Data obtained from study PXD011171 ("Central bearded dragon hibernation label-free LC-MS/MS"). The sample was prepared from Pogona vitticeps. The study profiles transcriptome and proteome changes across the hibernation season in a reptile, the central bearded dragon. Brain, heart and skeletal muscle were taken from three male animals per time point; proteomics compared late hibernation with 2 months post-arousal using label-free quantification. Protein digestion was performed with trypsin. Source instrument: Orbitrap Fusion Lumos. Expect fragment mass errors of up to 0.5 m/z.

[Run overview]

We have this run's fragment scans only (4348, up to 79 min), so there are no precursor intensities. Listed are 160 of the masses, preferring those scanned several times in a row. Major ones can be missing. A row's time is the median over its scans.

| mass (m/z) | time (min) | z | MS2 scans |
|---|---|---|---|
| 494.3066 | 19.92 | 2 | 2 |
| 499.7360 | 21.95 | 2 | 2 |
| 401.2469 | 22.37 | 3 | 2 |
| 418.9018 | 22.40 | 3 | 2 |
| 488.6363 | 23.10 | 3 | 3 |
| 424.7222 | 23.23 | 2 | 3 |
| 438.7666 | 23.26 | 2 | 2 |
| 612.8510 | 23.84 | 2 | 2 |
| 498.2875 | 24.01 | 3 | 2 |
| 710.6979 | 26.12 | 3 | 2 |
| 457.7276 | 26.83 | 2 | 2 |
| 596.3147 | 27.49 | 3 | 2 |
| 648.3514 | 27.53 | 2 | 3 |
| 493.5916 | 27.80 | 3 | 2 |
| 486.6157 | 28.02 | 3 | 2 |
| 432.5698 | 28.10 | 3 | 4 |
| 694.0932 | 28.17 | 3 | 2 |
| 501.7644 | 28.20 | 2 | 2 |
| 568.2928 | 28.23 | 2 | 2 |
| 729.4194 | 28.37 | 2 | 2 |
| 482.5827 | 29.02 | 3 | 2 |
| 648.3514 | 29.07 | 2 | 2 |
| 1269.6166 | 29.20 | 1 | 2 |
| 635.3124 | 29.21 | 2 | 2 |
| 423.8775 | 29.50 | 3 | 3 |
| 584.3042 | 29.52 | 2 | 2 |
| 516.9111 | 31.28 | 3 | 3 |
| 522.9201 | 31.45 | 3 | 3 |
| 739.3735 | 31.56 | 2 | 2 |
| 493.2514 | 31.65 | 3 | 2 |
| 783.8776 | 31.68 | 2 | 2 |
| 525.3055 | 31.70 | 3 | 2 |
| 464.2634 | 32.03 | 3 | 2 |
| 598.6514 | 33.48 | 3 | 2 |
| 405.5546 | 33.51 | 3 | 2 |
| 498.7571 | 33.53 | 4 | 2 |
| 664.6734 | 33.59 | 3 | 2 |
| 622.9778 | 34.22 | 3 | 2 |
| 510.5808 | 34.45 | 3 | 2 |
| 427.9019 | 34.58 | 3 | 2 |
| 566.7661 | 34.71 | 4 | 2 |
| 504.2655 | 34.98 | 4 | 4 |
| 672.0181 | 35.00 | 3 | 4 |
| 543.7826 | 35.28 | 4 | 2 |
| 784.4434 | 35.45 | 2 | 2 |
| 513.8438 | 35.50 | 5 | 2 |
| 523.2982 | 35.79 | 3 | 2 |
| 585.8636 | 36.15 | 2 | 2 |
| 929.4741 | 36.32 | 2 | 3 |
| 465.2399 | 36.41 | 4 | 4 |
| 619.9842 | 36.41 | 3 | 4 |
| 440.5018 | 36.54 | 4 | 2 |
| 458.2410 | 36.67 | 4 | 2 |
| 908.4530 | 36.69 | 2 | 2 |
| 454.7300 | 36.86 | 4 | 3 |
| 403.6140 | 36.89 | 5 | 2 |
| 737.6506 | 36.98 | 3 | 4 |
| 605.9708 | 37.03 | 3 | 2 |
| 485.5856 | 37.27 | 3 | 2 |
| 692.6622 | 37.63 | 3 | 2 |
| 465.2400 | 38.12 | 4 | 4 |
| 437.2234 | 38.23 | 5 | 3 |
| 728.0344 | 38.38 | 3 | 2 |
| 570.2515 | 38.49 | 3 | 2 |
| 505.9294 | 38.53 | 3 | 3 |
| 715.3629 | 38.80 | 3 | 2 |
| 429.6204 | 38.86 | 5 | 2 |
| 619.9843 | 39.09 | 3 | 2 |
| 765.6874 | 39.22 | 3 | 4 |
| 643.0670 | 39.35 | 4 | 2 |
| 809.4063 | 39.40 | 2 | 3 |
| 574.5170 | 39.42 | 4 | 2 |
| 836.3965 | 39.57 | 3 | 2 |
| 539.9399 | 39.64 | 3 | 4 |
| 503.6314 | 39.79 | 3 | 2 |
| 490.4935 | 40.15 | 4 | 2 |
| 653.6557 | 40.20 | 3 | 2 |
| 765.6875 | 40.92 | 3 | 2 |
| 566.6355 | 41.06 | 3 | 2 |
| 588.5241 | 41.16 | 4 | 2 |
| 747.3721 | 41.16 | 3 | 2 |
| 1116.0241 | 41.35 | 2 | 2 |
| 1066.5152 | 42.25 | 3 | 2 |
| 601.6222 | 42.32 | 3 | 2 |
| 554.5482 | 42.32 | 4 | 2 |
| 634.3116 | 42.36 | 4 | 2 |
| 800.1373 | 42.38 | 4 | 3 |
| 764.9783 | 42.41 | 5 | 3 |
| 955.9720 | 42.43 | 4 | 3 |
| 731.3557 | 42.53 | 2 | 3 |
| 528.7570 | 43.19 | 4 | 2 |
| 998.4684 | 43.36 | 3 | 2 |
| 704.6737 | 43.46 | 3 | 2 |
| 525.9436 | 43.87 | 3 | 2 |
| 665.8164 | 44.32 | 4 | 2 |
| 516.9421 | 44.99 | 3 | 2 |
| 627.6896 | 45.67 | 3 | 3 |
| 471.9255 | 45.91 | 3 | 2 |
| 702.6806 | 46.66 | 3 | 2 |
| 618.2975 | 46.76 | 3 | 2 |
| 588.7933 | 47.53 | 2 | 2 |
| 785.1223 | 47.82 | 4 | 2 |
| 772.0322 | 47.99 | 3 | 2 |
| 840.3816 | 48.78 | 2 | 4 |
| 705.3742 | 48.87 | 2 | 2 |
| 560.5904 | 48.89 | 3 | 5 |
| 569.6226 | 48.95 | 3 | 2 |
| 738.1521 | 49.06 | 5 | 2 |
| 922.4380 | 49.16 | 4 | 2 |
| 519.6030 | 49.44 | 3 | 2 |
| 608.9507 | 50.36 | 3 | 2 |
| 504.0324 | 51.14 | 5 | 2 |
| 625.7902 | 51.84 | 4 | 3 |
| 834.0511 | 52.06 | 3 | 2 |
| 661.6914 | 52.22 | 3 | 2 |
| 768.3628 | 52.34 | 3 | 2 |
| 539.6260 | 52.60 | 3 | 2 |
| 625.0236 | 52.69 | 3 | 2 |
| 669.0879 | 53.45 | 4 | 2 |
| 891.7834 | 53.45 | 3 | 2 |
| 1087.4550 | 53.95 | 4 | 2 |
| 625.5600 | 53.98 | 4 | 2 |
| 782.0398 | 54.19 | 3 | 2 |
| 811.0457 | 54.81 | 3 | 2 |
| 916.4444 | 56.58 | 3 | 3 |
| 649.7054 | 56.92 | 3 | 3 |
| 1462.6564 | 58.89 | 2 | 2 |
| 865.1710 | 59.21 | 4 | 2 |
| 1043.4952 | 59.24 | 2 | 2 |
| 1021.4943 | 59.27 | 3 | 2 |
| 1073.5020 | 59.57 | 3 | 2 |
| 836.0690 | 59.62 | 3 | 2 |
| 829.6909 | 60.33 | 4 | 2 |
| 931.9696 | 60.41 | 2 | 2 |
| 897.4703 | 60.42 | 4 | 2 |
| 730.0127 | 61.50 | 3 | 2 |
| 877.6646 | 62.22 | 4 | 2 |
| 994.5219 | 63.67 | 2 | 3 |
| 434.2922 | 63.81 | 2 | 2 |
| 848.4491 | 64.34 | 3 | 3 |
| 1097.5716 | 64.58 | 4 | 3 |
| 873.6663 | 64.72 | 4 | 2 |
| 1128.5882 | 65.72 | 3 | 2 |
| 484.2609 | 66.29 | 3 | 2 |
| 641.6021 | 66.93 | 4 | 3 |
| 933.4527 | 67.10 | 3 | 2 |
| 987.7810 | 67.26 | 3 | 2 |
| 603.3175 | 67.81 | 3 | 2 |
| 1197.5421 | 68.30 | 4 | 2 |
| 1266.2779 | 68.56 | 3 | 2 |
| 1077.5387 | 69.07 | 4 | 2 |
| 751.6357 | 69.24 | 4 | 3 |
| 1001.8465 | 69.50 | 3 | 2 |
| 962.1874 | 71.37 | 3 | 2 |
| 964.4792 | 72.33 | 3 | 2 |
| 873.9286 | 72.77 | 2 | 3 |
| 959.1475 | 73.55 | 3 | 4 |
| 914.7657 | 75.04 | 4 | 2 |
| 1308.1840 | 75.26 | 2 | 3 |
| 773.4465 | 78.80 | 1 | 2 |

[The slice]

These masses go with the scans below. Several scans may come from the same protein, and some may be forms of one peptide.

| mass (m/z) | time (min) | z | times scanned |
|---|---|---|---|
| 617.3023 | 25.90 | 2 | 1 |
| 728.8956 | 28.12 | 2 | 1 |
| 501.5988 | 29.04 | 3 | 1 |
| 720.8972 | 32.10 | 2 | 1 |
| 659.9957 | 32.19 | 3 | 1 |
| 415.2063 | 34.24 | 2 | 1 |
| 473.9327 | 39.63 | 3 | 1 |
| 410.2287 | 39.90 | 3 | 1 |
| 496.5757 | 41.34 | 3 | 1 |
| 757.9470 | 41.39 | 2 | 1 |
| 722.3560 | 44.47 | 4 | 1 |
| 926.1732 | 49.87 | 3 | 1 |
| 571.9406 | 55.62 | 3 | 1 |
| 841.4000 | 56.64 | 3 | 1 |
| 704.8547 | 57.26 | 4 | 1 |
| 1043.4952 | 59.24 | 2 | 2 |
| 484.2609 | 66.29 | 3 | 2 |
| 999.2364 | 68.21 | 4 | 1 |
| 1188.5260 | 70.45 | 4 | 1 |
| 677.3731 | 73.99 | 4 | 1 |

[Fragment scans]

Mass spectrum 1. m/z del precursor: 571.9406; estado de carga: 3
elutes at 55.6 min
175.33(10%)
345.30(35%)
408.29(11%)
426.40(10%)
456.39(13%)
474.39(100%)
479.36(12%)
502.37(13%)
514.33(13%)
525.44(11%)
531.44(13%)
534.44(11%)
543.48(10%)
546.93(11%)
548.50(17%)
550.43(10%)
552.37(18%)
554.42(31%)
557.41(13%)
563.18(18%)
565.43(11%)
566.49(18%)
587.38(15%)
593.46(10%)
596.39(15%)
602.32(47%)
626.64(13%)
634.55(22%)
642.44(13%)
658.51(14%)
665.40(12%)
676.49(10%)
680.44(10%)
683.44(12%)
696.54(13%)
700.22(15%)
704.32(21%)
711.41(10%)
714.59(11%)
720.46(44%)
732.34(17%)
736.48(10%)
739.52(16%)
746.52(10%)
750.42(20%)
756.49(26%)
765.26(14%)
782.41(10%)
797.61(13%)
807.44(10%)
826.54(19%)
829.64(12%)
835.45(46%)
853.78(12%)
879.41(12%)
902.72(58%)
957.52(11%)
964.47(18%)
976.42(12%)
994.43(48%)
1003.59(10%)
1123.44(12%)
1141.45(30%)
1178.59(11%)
Leading candidate: GKDQGTYEDFVEGLR
Match confidence: 99%
Marked peaks: 345.30 -> y3; 474.39 -> y4; 587.38 -> b6; 676.49 -> b12-H2O++; 720.46 -> y6; 732.34 -> b7-H2O; 750.42 -> b7; 835.45 -> y7; 879.41 -> b8; 964.47 -> y8; 976.42 -> b9-H2O; 994.43 -> b9; 1141.45 -> b10

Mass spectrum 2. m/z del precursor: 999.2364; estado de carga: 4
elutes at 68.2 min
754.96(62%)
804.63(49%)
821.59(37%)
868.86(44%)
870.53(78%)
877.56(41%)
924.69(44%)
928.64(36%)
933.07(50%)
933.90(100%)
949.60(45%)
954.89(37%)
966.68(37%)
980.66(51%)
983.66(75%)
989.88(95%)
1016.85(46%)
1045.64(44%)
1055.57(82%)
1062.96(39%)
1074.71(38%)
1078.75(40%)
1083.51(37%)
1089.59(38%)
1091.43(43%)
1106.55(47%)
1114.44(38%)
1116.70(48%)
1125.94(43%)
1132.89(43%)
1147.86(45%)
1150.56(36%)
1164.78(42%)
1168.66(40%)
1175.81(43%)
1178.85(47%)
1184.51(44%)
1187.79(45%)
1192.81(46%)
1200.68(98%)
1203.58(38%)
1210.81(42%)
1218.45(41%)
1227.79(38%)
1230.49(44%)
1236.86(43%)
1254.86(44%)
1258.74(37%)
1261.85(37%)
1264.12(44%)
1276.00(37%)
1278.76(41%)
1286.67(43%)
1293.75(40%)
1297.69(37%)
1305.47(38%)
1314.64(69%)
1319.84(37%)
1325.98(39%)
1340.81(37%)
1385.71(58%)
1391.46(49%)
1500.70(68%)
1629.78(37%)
Leading candidate: HVLATLGEKLTESEVEQLMAGQEDANGC(cam)INYEAFVK
Match confidence: 90%
Marked peaks: 754.96 -> b14++; 804.63 -> b15++; 821.59 -> b8; 870.53 -> y7; 933.07 -> b17++; 949.60 -> b9; 983.66 -> y8; 989.88 -> b18++; 1200.68 -> y10; 1305.47 -> b24++; 1314.64 -> y11; 1340.81 -> b25++; 1385.71 -> y12; 1500.70 -> y13; 1629.78 -> y14

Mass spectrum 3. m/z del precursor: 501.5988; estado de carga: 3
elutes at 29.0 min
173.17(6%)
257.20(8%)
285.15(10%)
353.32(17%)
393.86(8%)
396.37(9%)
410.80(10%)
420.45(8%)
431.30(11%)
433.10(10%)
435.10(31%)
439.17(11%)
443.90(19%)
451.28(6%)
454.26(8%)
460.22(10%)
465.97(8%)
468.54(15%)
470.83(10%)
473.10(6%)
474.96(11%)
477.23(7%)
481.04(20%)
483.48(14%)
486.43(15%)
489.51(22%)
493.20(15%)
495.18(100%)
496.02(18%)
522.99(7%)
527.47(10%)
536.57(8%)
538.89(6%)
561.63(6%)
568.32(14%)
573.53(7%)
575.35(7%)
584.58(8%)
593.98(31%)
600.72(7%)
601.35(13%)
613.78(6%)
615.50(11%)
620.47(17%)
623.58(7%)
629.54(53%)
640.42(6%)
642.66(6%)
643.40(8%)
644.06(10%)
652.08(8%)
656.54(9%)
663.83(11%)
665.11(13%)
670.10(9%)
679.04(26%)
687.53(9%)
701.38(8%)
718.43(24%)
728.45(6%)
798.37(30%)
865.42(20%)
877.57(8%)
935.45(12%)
Leading candidate: LRAEGVGDHHNAVK
Match confidence: 99%
Marked peaks: 353.32 -> y6++; 410.80 -> y7++; 431.30 -> y4; 439.17 -> y8++; 468.54 -> b9++; 568.32 -> y5; 593.98 -> b11++; 620.47 -> b12-H2O++; 629.54 -> b12++; 679.04 -> b13++; 798.37 -> b8; 877.57 -> y8; 935.45 -> b9

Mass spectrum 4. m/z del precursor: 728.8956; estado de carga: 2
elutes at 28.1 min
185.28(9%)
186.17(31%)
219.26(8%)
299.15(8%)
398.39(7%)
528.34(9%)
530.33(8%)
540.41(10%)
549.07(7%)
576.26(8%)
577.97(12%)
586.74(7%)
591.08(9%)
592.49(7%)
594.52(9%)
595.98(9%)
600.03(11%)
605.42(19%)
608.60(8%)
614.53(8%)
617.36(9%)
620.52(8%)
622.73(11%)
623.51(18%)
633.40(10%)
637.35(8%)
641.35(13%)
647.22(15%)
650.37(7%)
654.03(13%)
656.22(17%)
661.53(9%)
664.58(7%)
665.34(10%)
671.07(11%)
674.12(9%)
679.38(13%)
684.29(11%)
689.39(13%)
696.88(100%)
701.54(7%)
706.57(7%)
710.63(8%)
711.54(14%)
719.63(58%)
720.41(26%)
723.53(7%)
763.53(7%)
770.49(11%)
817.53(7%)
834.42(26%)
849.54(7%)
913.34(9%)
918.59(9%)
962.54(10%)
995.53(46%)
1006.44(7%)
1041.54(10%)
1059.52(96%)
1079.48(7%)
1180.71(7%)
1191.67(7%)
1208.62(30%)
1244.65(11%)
Leading candidate: VLGKPKPEEM(ox)NAK
Match confidence: 99%
Marked peaks: 185.28 -> a2; 398.39 -> b4; 530.33 -> y9++; 594.52 -> y10++; 605.42 -> b6-H2O; 620.52 -> b11++; 623.51 -> b6; 679.38 -> y12++; 719.63 -> precursor-H2O++; 834.42 -> y7; 849.54 -> b8; 962.54 -> y8; 1041.54 -> y9-H2O; 1059.52 -> y9; 1244.65 -> y11

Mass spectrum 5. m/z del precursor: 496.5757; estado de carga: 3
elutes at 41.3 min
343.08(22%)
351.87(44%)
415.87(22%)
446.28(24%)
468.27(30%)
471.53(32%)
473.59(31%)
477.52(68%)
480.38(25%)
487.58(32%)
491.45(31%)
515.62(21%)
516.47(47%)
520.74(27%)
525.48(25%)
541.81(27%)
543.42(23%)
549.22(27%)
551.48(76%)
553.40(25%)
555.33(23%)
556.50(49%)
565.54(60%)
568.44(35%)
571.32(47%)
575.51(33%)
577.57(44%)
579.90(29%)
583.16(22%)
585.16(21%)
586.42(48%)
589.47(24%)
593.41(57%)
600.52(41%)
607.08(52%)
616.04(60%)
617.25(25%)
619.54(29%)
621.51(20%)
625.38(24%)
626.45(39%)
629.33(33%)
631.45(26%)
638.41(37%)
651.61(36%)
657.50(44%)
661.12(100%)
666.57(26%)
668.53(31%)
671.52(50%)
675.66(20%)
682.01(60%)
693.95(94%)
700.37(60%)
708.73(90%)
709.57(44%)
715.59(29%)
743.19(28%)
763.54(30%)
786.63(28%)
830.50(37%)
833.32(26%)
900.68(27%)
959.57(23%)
Leading candidate: AGEEAAEHQFTGIK
Match confidence: 90%
Marked peaks: 415.87 -> y7++; 480.38 -> y8++; 551.48 -> y10++; 565.54 -> y5; 586.42 -> b11++; 616.04 -> y11++; 671.52 -> b13++; 708.73 -> y13++; 830.50 -> y7; 959.57 -> y8

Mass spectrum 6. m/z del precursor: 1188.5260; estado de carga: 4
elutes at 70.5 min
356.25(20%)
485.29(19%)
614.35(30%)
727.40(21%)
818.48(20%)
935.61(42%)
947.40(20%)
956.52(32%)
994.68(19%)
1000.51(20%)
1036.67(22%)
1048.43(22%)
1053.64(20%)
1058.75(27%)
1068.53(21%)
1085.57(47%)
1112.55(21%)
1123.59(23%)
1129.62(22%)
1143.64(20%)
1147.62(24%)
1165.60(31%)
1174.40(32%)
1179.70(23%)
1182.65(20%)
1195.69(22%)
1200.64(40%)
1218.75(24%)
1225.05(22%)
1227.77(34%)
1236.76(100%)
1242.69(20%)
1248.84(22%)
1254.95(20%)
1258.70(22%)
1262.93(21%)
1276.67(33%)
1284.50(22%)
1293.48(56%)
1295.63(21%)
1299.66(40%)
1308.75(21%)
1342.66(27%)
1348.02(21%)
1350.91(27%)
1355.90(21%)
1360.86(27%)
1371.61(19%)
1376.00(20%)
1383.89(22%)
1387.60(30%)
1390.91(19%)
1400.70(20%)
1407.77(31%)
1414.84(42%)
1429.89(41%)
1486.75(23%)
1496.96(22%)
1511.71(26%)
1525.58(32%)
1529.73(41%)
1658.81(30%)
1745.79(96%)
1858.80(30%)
Leading candidate: VFTEKQSDTEELDEEISADLPEEEEISEDDVDENFKNMFR
Match confidence: 99%
Marked peaks: 935.61 -> b8; 956.52 -> y7; 994.68 -> y16++; 1036.67 -> b9; 1068.53 -> y8-NH3; 1085.57 -> y8; 1123.59 -> y18++; 1147.62 -> b10-H2O; 1165.60 -> b10; 1182.65 -> y9-H2O; 1200.64 -> y9; 1227.77 -> y20-H2O++; 1236.76 -> y20++; 1276.67 -> b11-H2O; 1293.48 -> y21++; 1299.66 -> y10; 1350.91 -> y22++; 1407.77 -> b12; 1414.84 -> y11; 1429.89 -> y24++; 1511.71 -> y12-H2O; 1529.73 -> y12; 1658.81 -> y13; 1745.79 -> y14; 1858.80 -> y15

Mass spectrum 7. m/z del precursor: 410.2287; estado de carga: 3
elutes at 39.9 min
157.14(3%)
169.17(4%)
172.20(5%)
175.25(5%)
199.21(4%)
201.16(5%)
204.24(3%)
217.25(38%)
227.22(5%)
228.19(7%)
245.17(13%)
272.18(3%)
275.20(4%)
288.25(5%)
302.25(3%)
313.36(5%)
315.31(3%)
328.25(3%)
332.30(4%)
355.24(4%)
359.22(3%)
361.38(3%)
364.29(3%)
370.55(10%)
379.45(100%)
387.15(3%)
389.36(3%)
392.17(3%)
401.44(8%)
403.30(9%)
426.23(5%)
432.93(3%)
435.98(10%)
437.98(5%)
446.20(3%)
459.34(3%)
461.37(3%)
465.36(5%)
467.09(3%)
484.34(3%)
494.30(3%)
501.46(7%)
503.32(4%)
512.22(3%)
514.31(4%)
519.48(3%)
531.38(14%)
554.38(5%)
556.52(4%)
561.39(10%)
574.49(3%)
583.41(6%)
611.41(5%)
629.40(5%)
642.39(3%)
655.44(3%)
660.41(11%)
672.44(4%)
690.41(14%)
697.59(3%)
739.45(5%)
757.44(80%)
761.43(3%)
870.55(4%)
Leading candidate: GGIMIPEKAQGK
Match confidence: 99%
Marked peaks: 204.24 -> y2; 228.19 -> b3; 332.30 -> y3; 359.22 -> b4; 370.55 -> y7-H2O++; 379.45 -> y7++; 403.30 -> y4; 435.98 -> y8++; 501.46 -> y9++; 514.31 -> y5-NH3; 531.38 -> y5; 660.41 -> y6; 757.44 -> y7; 870.55 -> y8

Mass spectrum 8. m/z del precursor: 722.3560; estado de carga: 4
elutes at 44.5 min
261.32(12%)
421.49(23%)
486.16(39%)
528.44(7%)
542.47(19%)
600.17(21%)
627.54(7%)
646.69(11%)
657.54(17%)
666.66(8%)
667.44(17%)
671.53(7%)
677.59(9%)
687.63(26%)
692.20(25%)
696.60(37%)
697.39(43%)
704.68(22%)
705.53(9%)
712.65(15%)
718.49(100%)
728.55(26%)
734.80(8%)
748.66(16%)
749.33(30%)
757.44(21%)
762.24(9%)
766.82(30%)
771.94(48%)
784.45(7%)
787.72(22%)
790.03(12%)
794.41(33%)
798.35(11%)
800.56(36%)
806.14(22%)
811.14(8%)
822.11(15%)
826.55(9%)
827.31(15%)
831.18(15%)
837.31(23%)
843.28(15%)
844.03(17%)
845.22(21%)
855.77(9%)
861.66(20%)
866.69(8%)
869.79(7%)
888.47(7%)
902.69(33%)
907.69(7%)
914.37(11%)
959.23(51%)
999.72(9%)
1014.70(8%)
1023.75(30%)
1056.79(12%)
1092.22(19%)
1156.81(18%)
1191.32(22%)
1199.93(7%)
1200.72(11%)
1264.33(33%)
Leading candidate: not identified

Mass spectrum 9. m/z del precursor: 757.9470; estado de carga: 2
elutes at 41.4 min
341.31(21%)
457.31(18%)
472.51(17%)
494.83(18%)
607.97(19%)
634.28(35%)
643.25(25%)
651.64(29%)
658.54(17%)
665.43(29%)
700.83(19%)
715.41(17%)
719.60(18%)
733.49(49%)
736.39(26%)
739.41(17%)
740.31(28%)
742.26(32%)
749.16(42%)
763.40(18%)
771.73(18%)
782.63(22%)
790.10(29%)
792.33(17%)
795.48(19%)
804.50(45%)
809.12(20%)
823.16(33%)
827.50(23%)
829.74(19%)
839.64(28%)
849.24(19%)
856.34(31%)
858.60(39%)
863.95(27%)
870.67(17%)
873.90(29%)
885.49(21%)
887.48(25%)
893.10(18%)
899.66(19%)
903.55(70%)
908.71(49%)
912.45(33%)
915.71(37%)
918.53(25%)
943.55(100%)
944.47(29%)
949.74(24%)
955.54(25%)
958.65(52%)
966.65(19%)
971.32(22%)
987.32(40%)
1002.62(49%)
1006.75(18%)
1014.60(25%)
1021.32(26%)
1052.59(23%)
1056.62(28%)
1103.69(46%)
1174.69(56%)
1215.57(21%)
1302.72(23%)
Leading candidate: VLQATVVAVGTGSKGK
Match confidence: 99%
Marked peaks: 341.31 -> b3; 634.28 -> y7; 715.41 -> y8-H2O; 733.49 -> y8; 749.16 -> precursor-H2O++; 782.63 -> b8; 804.50 -> y9; 885.49 -> y10-H2O; 903.55 -> y10; 1002.62 -> y11; 1103.69 -> y12; 1174.69 -> y13; 1302.72 -> y14

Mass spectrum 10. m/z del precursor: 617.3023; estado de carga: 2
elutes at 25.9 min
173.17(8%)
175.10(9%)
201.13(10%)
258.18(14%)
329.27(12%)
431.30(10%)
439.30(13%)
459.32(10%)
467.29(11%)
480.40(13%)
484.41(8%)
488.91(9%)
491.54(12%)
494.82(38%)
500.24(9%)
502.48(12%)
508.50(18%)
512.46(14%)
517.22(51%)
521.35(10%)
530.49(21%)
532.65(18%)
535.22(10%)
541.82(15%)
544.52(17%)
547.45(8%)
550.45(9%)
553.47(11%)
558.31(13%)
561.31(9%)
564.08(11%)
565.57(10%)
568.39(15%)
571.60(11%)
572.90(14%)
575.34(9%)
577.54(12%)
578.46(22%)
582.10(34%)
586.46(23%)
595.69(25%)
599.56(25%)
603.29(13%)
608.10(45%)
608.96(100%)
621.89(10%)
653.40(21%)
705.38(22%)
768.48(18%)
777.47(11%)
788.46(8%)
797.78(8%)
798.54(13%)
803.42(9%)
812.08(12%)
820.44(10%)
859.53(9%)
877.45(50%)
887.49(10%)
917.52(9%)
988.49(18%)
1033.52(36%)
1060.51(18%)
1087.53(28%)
Relative to scan 3, this peptide measures about 269.18 Da lighter. Shared peaks include that scan's y4, y5, y8 and y8++. Moved by the same mass, divided by the ion's charge: that scan's b12++ to 494.82 (b10++ here).
Leading candidate: AEGVGDHHNAVK
Match confidence: 99%
Marked peaks: 173.17 -> a2; 201.13 -> b2; 258.18 -> b3; 329.27 -> a4; 431.30 -> y4; 439.30 -> y8++; 488.91 -> y9++; 494.82 -> b10++; 517.22 -> y10++; 568.39 -> y5; 582.10 -> y11++; 608.10 -> precursor-H2O++; 705.38 -> y6; 803.42 -> b8; 820.44 -> y7; 877.45 -> y8; 917.52 -> b9; 988.49 -> b10; 1033.52 -> y10; 1087.53 -> b11

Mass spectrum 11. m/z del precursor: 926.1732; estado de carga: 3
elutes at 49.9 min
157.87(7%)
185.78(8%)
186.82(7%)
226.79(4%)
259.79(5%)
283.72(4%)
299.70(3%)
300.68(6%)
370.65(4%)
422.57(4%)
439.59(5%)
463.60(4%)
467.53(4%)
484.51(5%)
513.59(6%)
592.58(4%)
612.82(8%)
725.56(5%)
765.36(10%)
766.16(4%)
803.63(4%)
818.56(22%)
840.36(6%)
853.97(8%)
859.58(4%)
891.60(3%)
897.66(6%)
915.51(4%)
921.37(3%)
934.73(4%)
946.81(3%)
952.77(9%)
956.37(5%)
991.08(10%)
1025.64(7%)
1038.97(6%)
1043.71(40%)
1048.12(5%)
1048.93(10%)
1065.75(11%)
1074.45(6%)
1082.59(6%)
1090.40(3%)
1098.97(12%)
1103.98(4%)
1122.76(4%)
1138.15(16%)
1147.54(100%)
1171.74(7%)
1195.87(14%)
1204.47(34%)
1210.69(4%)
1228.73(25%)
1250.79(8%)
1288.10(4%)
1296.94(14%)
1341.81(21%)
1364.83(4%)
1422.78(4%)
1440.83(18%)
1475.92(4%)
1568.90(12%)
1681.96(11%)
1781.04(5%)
Leading candidate: ALGQNPTNAEVLKVLGKPKPEEMNAK
Match confidence: 99%
Marked peaks: 185.78 -> b4++; 484.51 -> b5; 765.36 -> y21+++; 818.56 -> y7; 991.08 -> y18++; 1025.64 -> y9-H2O; 1043.71 -> y9; 1048.12 -> y19++; 1098.97 -> y20++; 1138.15 -> y21-H2O++; 1147.54 -> y21++; 1171.74 -> y10; 1204.47 -> y22++; 1210.69 -> y11-H2O; 1228.73 -> y11; 1296.94 -> y24++; 1341.81 -> y12; 1440.83 -> y13; 1568.90 -> y14; 1681.96 -> y15; 1781.04 -> y16

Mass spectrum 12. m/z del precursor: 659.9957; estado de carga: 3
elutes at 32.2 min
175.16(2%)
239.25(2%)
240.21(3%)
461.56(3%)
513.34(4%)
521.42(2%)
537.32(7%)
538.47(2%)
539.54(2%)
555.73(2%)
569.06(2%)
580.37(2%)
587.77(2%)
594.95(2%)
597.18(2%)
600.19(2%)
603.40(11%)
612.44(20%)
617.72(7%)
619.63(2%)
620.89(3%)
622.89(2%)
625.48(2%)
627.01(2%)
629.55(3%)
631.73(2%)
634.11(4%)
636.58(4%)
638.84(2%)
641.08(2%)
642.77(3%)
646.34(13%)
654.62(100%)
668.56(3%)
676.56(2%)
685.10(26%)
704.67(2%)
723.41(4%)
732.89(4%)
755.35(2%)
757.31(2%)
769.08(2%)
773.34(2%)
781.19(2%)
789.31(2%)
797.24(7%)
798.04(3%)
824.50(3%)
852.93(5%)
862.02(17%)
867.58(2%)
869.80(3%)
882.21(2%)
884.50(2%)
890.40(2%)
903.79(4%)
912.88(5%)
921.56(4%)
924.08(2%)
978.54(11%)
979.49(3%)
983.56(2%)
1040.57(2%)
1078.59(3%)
Leading candidate: QKEEEEKVGPTSVSSTSR
Match confidence: 99%
Marked peaks: 239.25 -> b2-H2O; 240.21 -> b2-NH3; 537.32 -> y5; 538.47 -> y5 13C; 603.40 -> y12++; 723.41 -> y7; 824.50 -> y8; 884.50 -> b7-NH3; 921.56 -> y9; 978.54 -> y10; 979.49 -> y10 13C; 1040.57 -> b9-NH3

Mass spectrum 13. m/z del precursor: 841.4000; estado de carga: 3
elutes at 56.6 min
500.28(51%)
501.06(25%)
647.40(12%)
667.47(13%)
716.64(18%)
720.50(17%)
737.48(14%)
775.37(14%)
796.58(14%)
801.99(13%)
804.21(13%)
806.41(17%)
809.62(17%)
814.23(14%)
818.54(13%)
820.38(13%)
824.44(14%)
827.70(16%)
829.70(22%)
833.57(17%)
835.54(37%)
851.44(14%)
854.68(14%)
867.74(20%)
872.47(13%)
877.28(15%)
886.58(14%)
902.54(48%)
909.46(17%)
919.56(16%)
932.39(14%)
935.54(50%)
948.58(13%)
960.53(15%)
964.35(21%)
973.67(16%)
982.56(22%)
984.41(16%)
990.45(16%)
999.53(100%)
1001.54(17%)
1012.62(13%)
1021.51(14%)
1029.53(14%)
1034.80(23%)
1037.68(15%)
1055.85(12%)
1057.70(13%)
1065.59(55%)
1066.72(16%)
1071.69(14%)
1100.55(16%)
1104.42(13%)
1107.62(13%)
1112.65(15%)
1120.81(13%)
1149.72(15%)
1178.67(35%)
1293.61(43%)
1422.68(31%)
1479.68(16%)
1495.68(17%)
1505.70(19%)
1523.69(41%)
Leading candidate: TYRWLDTELDETPPARPVTDM(ox)
Match confidence: 75%
Not ruled out: TYRWLDTELDETPP(ox)ARPVTDM 5%; TYRWLDTELDETPPARP(ox)VTDM 5%
Localization is not certain.
Marked peaks, taking the likeliest candidate: 500.28 -> y9++; 647.40 -> b10++; 720.50 -> b5; 801.99 -> b13-H2O++ or y20-H2O+++; 902.54 -> y8; 982.56 -> y9-NH3; 999.53 -> y9; 1012.62 -> b17-H2O++; 1021.51 -> b17++; 1065.59 -> b8; 1066.72 -> b8 13C; 1100.55 -> y10; 1112.65 -> b19-H2O++; 1178.67 -> b9; 1293.61 -> b10; 1422.68 -> b11; 1523.69 -> b12

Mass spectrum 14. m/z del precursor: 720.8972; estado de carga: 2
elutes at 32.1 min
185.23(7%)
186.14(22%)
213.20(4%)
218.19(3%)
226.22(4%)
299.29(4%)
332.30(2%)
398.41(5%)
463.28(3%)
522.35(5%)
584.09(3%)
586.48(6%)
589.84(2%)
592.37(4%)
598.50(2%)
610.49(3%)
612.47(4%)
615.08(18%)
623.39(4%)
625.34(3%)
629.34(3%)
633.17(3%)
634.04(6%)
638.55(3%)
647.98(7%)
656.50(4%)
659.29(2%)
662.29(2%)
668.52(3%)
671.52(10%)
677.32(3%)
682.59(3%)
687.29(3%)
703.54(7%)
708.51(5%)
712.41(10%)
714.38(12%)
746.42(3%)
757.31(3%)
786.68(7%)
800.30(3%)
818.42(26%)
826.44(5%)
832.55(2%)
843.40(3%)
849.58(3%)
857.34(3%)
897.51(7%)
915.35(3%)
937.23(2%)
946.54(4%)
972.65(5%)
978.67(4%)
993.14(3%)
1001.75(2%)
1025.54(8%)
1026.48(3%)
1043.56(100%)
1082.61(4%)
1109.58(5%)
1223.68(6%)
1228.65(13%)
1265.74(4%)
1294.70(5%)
Against scan 4, the neutral mass is about 16.00 Da lighter. Recurring here: that scan's b4, b6 and b8. Shifted by that mass, divided by the ion's charge: scan 4's y7 to 818.42, y8 to 946.54, y9 to 1043.56, y9++ to 522.35, y10++ to 586.48.
Leading candidate: VLGKPKPEEMNAK
Match confidence: 99%
Marked peaks: 185.23 -> a2; 213.20 -> b2; 218.19 -> y2; 332.30 -> y3; 398.41 -> b4; 463.28 -> y4; 522.35 -> y9++; 586.48 -> y10++; 592.37 -> y5; 615.08 -> y11++; 623.39 -> b6; 671.52 -> y12++; 703.54 -> b7-NH3; 800.30 -> y7-H2O; 818.42 -> y7; 832.55 -> b8-NH3; 849.58 -> b8; 946.54 -> y8; 978.67 -> b9; 1025.54 -> y9-H2O; 1043.56 -> y9; 1109.58 -> b10; 1223.68 -> b11; 1228.65 -> y11; 1294.70 -> b12

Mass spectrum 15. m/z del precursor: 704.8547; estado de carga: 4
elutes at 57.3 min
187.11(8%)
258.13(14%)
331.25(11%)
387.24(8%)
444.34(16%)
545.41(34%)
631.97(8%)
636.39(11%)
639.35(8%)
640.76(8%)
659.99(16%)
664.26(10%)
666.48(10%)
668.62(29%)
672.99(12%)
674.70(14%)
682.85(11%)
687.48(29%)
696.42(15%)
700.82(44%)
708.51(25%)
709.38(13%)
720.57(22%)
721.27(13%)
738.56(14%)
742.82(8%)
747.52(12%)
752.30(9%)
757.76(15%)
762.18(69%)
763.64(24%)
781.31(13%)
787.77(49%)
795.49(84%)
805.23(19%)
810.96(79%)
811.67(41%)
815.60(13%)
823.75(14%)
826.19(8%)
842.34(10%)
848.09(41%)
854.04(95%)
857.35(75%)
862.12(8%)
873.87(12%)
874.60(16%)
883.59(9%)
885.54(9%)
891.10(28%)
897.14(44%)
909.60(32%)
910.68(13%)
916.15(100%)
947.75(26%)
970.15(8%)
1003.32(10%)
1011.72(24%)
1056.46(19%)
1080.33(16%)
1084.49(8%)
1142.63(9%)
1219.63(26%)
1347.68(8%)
Leading candidate: AGEEAAEHQFTGIKKYFNSYTLVGR
Match confidence: 99%
Marked peaks: 258.13 -> b3; 331.25 -> y3; 387.24 -> b4; 444.34 -> y4; 545.41 -> y5; 631.97 -> y16+++; 708.51 -> y6; 709.38 -> y6 13C; 720.57 -> y18+++; 738.56 -> y12++; 763.64 -> y19+++; 795.49 -> y7; 810.96 -> y21+++; 823.75 -> y14++; 854.04 -> y22+++; 897.14 -> y23+++; 909.60 -> y8; 910.68 -> y8 13C; 916.15 -> y24+++; 947.75 -> y16++; 1011.72 -> b18++ or y17++; 1056.46 -> y9; 1080.33 -> y18++; 1219.63 -> y10; 1347.68 -> y11

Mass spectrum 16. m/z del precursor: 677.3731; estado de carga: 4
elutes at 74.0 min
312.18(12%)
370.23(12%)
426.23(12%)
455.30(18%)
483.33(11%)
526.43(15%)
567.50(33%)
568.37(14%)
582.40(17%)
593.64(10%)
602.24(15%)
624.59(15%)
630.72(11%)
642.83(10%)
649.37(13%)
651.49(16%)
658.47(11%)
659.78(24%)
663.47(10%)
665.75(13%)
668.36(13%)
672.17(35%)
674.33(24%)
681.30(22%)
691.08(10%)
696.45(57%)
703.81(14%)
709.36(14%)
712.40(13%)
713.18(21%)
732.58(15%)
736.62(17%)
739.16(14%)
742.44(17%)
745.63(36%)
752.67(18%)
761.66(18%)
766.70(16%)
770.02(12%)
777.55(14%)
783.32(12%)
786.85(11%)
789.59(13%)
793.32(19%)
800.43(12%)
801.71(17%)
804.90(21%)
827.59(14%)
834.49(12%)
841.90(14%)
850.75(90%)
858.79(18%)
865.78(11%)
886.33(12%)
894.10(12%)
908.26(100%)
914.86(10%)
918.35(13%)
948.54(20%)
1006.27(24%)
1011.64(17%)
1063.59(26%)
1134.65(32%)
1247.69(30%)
Leading candidate: LQQIVNPVDPLEILADVHWTHIR
Match confidence: 99%
Marked peaks: 370.23 -> b3; 455.30 -> a4; 483.33 -> b4; 526.43 -> y4; 567.50 -> y14+++; 582.40 -> b5; 624.59 -> y10++; 696.45 -> b6; 712.40 -> y5; 745.63 -> y12++; 850.75 -> y14++; 908.26 -> y15++; 948.54 -> y7; 1006.27 -> y17++; 1063.59 -> y8; 1134.65 -> y9; 1247.69 -> y10

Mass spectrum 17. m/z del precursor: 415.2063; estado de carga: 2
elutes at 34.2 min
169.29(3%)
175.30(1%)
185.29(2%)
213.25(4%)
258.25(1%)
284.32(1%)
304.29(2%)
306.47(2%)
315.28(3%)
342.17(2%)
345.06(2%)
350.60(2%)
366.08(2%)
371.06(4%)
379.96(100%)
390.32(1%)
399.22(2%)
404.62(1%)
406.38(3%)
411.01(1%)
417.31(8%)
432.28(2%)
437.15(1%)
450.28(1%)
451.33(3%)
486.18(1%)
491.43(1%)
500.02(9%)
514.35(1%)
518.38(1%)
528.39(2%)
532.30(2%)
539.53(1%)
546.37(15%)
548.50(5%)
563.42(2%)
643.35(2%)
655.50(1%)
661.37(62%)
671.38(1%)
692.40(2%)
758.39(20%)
Leading candidate: unassigned

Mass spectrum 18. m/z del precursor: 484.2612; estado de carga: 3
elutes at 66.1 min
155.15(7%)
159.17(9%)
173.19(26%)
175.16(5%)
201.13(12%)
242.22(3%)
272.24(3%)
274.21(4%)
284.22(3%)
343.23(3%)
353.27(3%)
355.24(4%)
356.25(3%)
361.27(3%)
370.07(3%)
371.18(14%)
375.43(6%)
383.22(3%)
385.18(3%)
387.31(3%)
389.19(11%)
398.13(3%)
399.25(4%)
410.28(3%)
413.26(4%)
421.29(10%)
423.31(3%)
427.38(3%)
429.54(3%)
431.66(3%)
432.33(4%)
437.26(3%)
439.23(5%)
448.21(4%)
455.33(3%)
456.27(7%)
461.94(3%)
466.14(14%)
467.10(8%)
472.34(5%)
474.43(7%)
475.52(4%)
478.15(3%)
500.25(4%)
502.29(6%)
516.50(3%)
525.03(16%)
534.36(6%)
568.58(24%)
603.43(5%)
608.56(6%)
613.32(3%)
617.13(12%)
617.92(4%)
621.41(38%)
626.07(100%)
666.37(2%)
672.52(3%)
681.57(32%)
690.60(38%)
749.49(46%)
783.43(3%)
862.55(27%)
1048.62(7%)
Leading candidate: no confident match

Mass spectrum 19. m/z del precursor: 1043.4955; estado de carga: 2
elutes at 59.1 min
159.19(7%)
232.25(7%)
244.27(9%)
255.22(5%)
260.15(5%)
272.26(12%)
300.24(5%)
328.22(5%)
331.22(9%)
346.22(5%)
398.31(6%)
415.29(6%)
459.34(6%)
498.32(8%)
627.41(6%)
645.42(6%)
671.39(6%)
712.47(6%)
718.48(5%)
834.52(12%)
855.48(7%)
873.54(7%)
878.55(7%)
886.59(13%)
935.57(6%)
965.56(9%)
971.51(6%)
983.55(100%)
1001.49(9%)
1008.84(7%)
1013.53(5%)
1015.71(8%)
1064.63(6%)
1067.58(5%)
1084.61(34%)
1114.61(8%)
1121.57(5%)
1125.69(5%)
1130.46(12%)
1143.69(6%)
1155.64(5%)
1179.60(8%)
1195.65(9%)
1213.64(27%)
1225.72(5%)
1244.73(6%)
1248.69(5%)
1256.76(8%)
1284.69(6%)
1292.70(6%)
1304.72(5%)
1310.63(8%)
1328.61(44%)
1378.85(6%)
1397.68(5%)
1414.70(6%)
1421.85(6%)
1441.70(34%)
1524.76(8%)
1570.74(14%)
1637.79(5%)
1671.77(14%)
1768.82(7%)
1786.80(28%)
Leading candidate: WLDTELDETPPARPVTDM
Match confidence: 99%
Marked peaks: 272.26 -> a2; 300.24 -> b2; 415.29 -> b3; 498.32 -> b4-H2O; 627.41 -> b5-H2O; 645.42 -> b5; 712.47 -> y13-H2O++; 718.48 -> y6; 855.48 -> b7-H2O; 873.54 -> b7; 886.59 -> y8; 965.56 -> y9-H2O; 983.55 -> y9; 1067.58 -> y10-NH3; 1084.61 -> y10; 1195.65 -> y11-H2O; 1213.64 -> y11; 1310.63 -> y12-H2O; 1328.61 -> y12; 1441.70 -> y13; 1524.76 -> b13; 1570.74 -> y14; 1671.77 -> y15; 1768.82 -> y16-H2O; 1786.80 -> y16

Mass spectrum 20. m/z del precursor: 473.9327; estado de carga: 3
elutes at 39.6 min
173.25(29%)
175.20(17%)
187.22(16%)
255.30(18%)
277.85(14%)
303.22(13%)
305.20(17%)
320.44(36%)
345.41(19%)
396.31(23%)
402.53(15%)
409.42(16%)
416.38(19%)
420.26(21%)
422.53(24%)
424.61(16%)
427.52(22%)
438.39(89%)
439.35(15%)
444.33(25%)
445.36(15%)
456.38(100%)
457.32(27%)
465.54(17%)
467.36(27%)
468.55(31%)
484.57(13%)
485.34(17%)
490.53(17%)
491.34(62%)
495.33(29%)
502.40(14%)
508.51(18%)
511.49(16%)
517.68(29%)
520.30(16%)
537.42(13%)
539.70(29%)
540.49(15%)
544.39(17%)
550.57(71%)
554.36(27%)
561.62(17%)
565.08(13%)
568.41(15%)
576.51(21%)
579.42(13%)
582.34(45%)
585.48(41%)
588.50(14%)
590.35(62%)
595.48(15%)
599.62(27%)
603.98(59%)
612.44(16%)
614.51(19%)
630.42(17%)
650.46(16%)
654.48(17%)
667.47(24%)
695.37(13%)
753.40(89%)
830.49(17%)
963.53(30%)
Leading candidate: TVKQPLYVADASK
Match confidence: 99%
Marked peaks: 173.25 -> a2; 277.85 -> b5++; 305.20 -> y3; 420.26 -> y4; 456.38 -> b8-H2O++; 465.54 -> b8++; 491.34 -> y5; 537.42 -> y10-H2O++ or b5-NH3; 554.36 -> b5; 590.35 -> y6; 667.47 -> b6; 753.40 -> y7; 830.49 -> b7; 963.53 -> y9

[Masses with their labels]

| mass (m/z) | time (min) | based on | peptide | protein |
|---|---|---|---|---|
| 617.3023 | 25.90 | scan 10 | AEGVGDHHNAVK | CAPN11 |
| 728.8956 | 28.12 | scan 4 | VLGKPKPEEM(ox)NAK | MYL4 |
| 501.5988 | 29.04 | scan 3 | LRAEGVGDHHNAVK | CAPN11 |
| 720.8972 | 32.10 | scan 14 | VLGKPKPEEMNAK | MYL4 |
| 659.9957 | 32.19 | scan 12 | QKEEEEKVGPTSVSSTSR | MICAL3 |
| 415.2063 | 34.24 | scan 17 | no label | - |
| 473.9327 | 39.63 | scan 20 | TVKQPLYVADASK | NDUFA9 |
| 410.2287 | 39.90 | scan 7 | GGIMIPEKAQGK | HSPE1 |
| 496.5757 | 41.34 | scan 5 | AGEEAAEHQFTGIK | USMG5 |
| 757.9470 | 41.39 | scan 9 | VLQATVVAVGTGSKGK | HSPE1 |
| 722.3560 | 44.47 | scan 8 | no label | - |
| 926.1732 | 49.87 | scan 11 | ALGQNPTNAEVLKVLGKPKPEEMNAK | MYL4 |
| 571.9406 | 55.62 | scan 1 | GKDQGTYEDFVEGLR | MYL4 |
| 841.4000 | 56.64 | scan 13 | TYRWLDTELDETPPARPVTDM(ox) (site uncertain) | NDUFA9 |
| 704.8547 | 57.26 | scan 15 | AGEEAAEHQFTGIKKYFNSYTLVGR | USMG5 |
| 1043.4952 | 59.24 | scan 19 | WLDTELDETPPARPVTDM | NDUFA9 |
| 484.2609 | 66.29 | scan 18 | no label | - |
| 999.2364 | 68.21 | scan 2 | HVLATLGEKLTESEVEQLMAGQEDANGC(cam)INYEAFVK | MYL4 |
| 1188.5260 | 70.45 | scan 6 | VFTEKQSDTEELDEEISADLPEEEEISEDDVDENFKNMFR | CAPN11 |
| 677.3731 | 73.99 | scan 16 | LQQIVNPVDPLEILADVHWTHIR | MICAL3 |

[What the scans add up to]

- Scans 1, 2, 4, 11 and 14: 4 peptides of Calglandulin (MYL4, A0A6J0U2I0). These scans cover residues 80-105, 122-136 and 153-188 of its 193 residues.
- Scans 3, 6 and 10: 3 peptides of Calpain-11 (CAPN11, A0A6J0SWJ2). These scans cover residues 16-29 and 504-543 of its 705 residues.
- Scans 5 and 15: 2 peptides of Up-regulated during skeletal muscle growth protein 5 (USMG5, A0A6J0T7P9). These scans cover residues 2-26 of its 58 residues.
- Scans 7 and 9: 2 peptides of 10 kDa heat shock protein, mitochondrial (HSPE1, A0A6J0TQY0). These scans cover residues 29-56 of its 102 residues.
- Scans 12 and 16: 2 peptides of F-actin-monooxygenase MICAL3 isoform X1 (MICAL3, A0ABM5GE47). These scans cover residues 1246-1286 of its 2307 residues.
- Scans 13, 19 and 20: 3 peptides of NADH dehydrogenase [ubiquinone] 1 alpha subcomplex subunit 9, mitochondrial (NDUFA9, A0A6J0V008). These scans cover residues 237-249 and 360-380 of its 380 residues.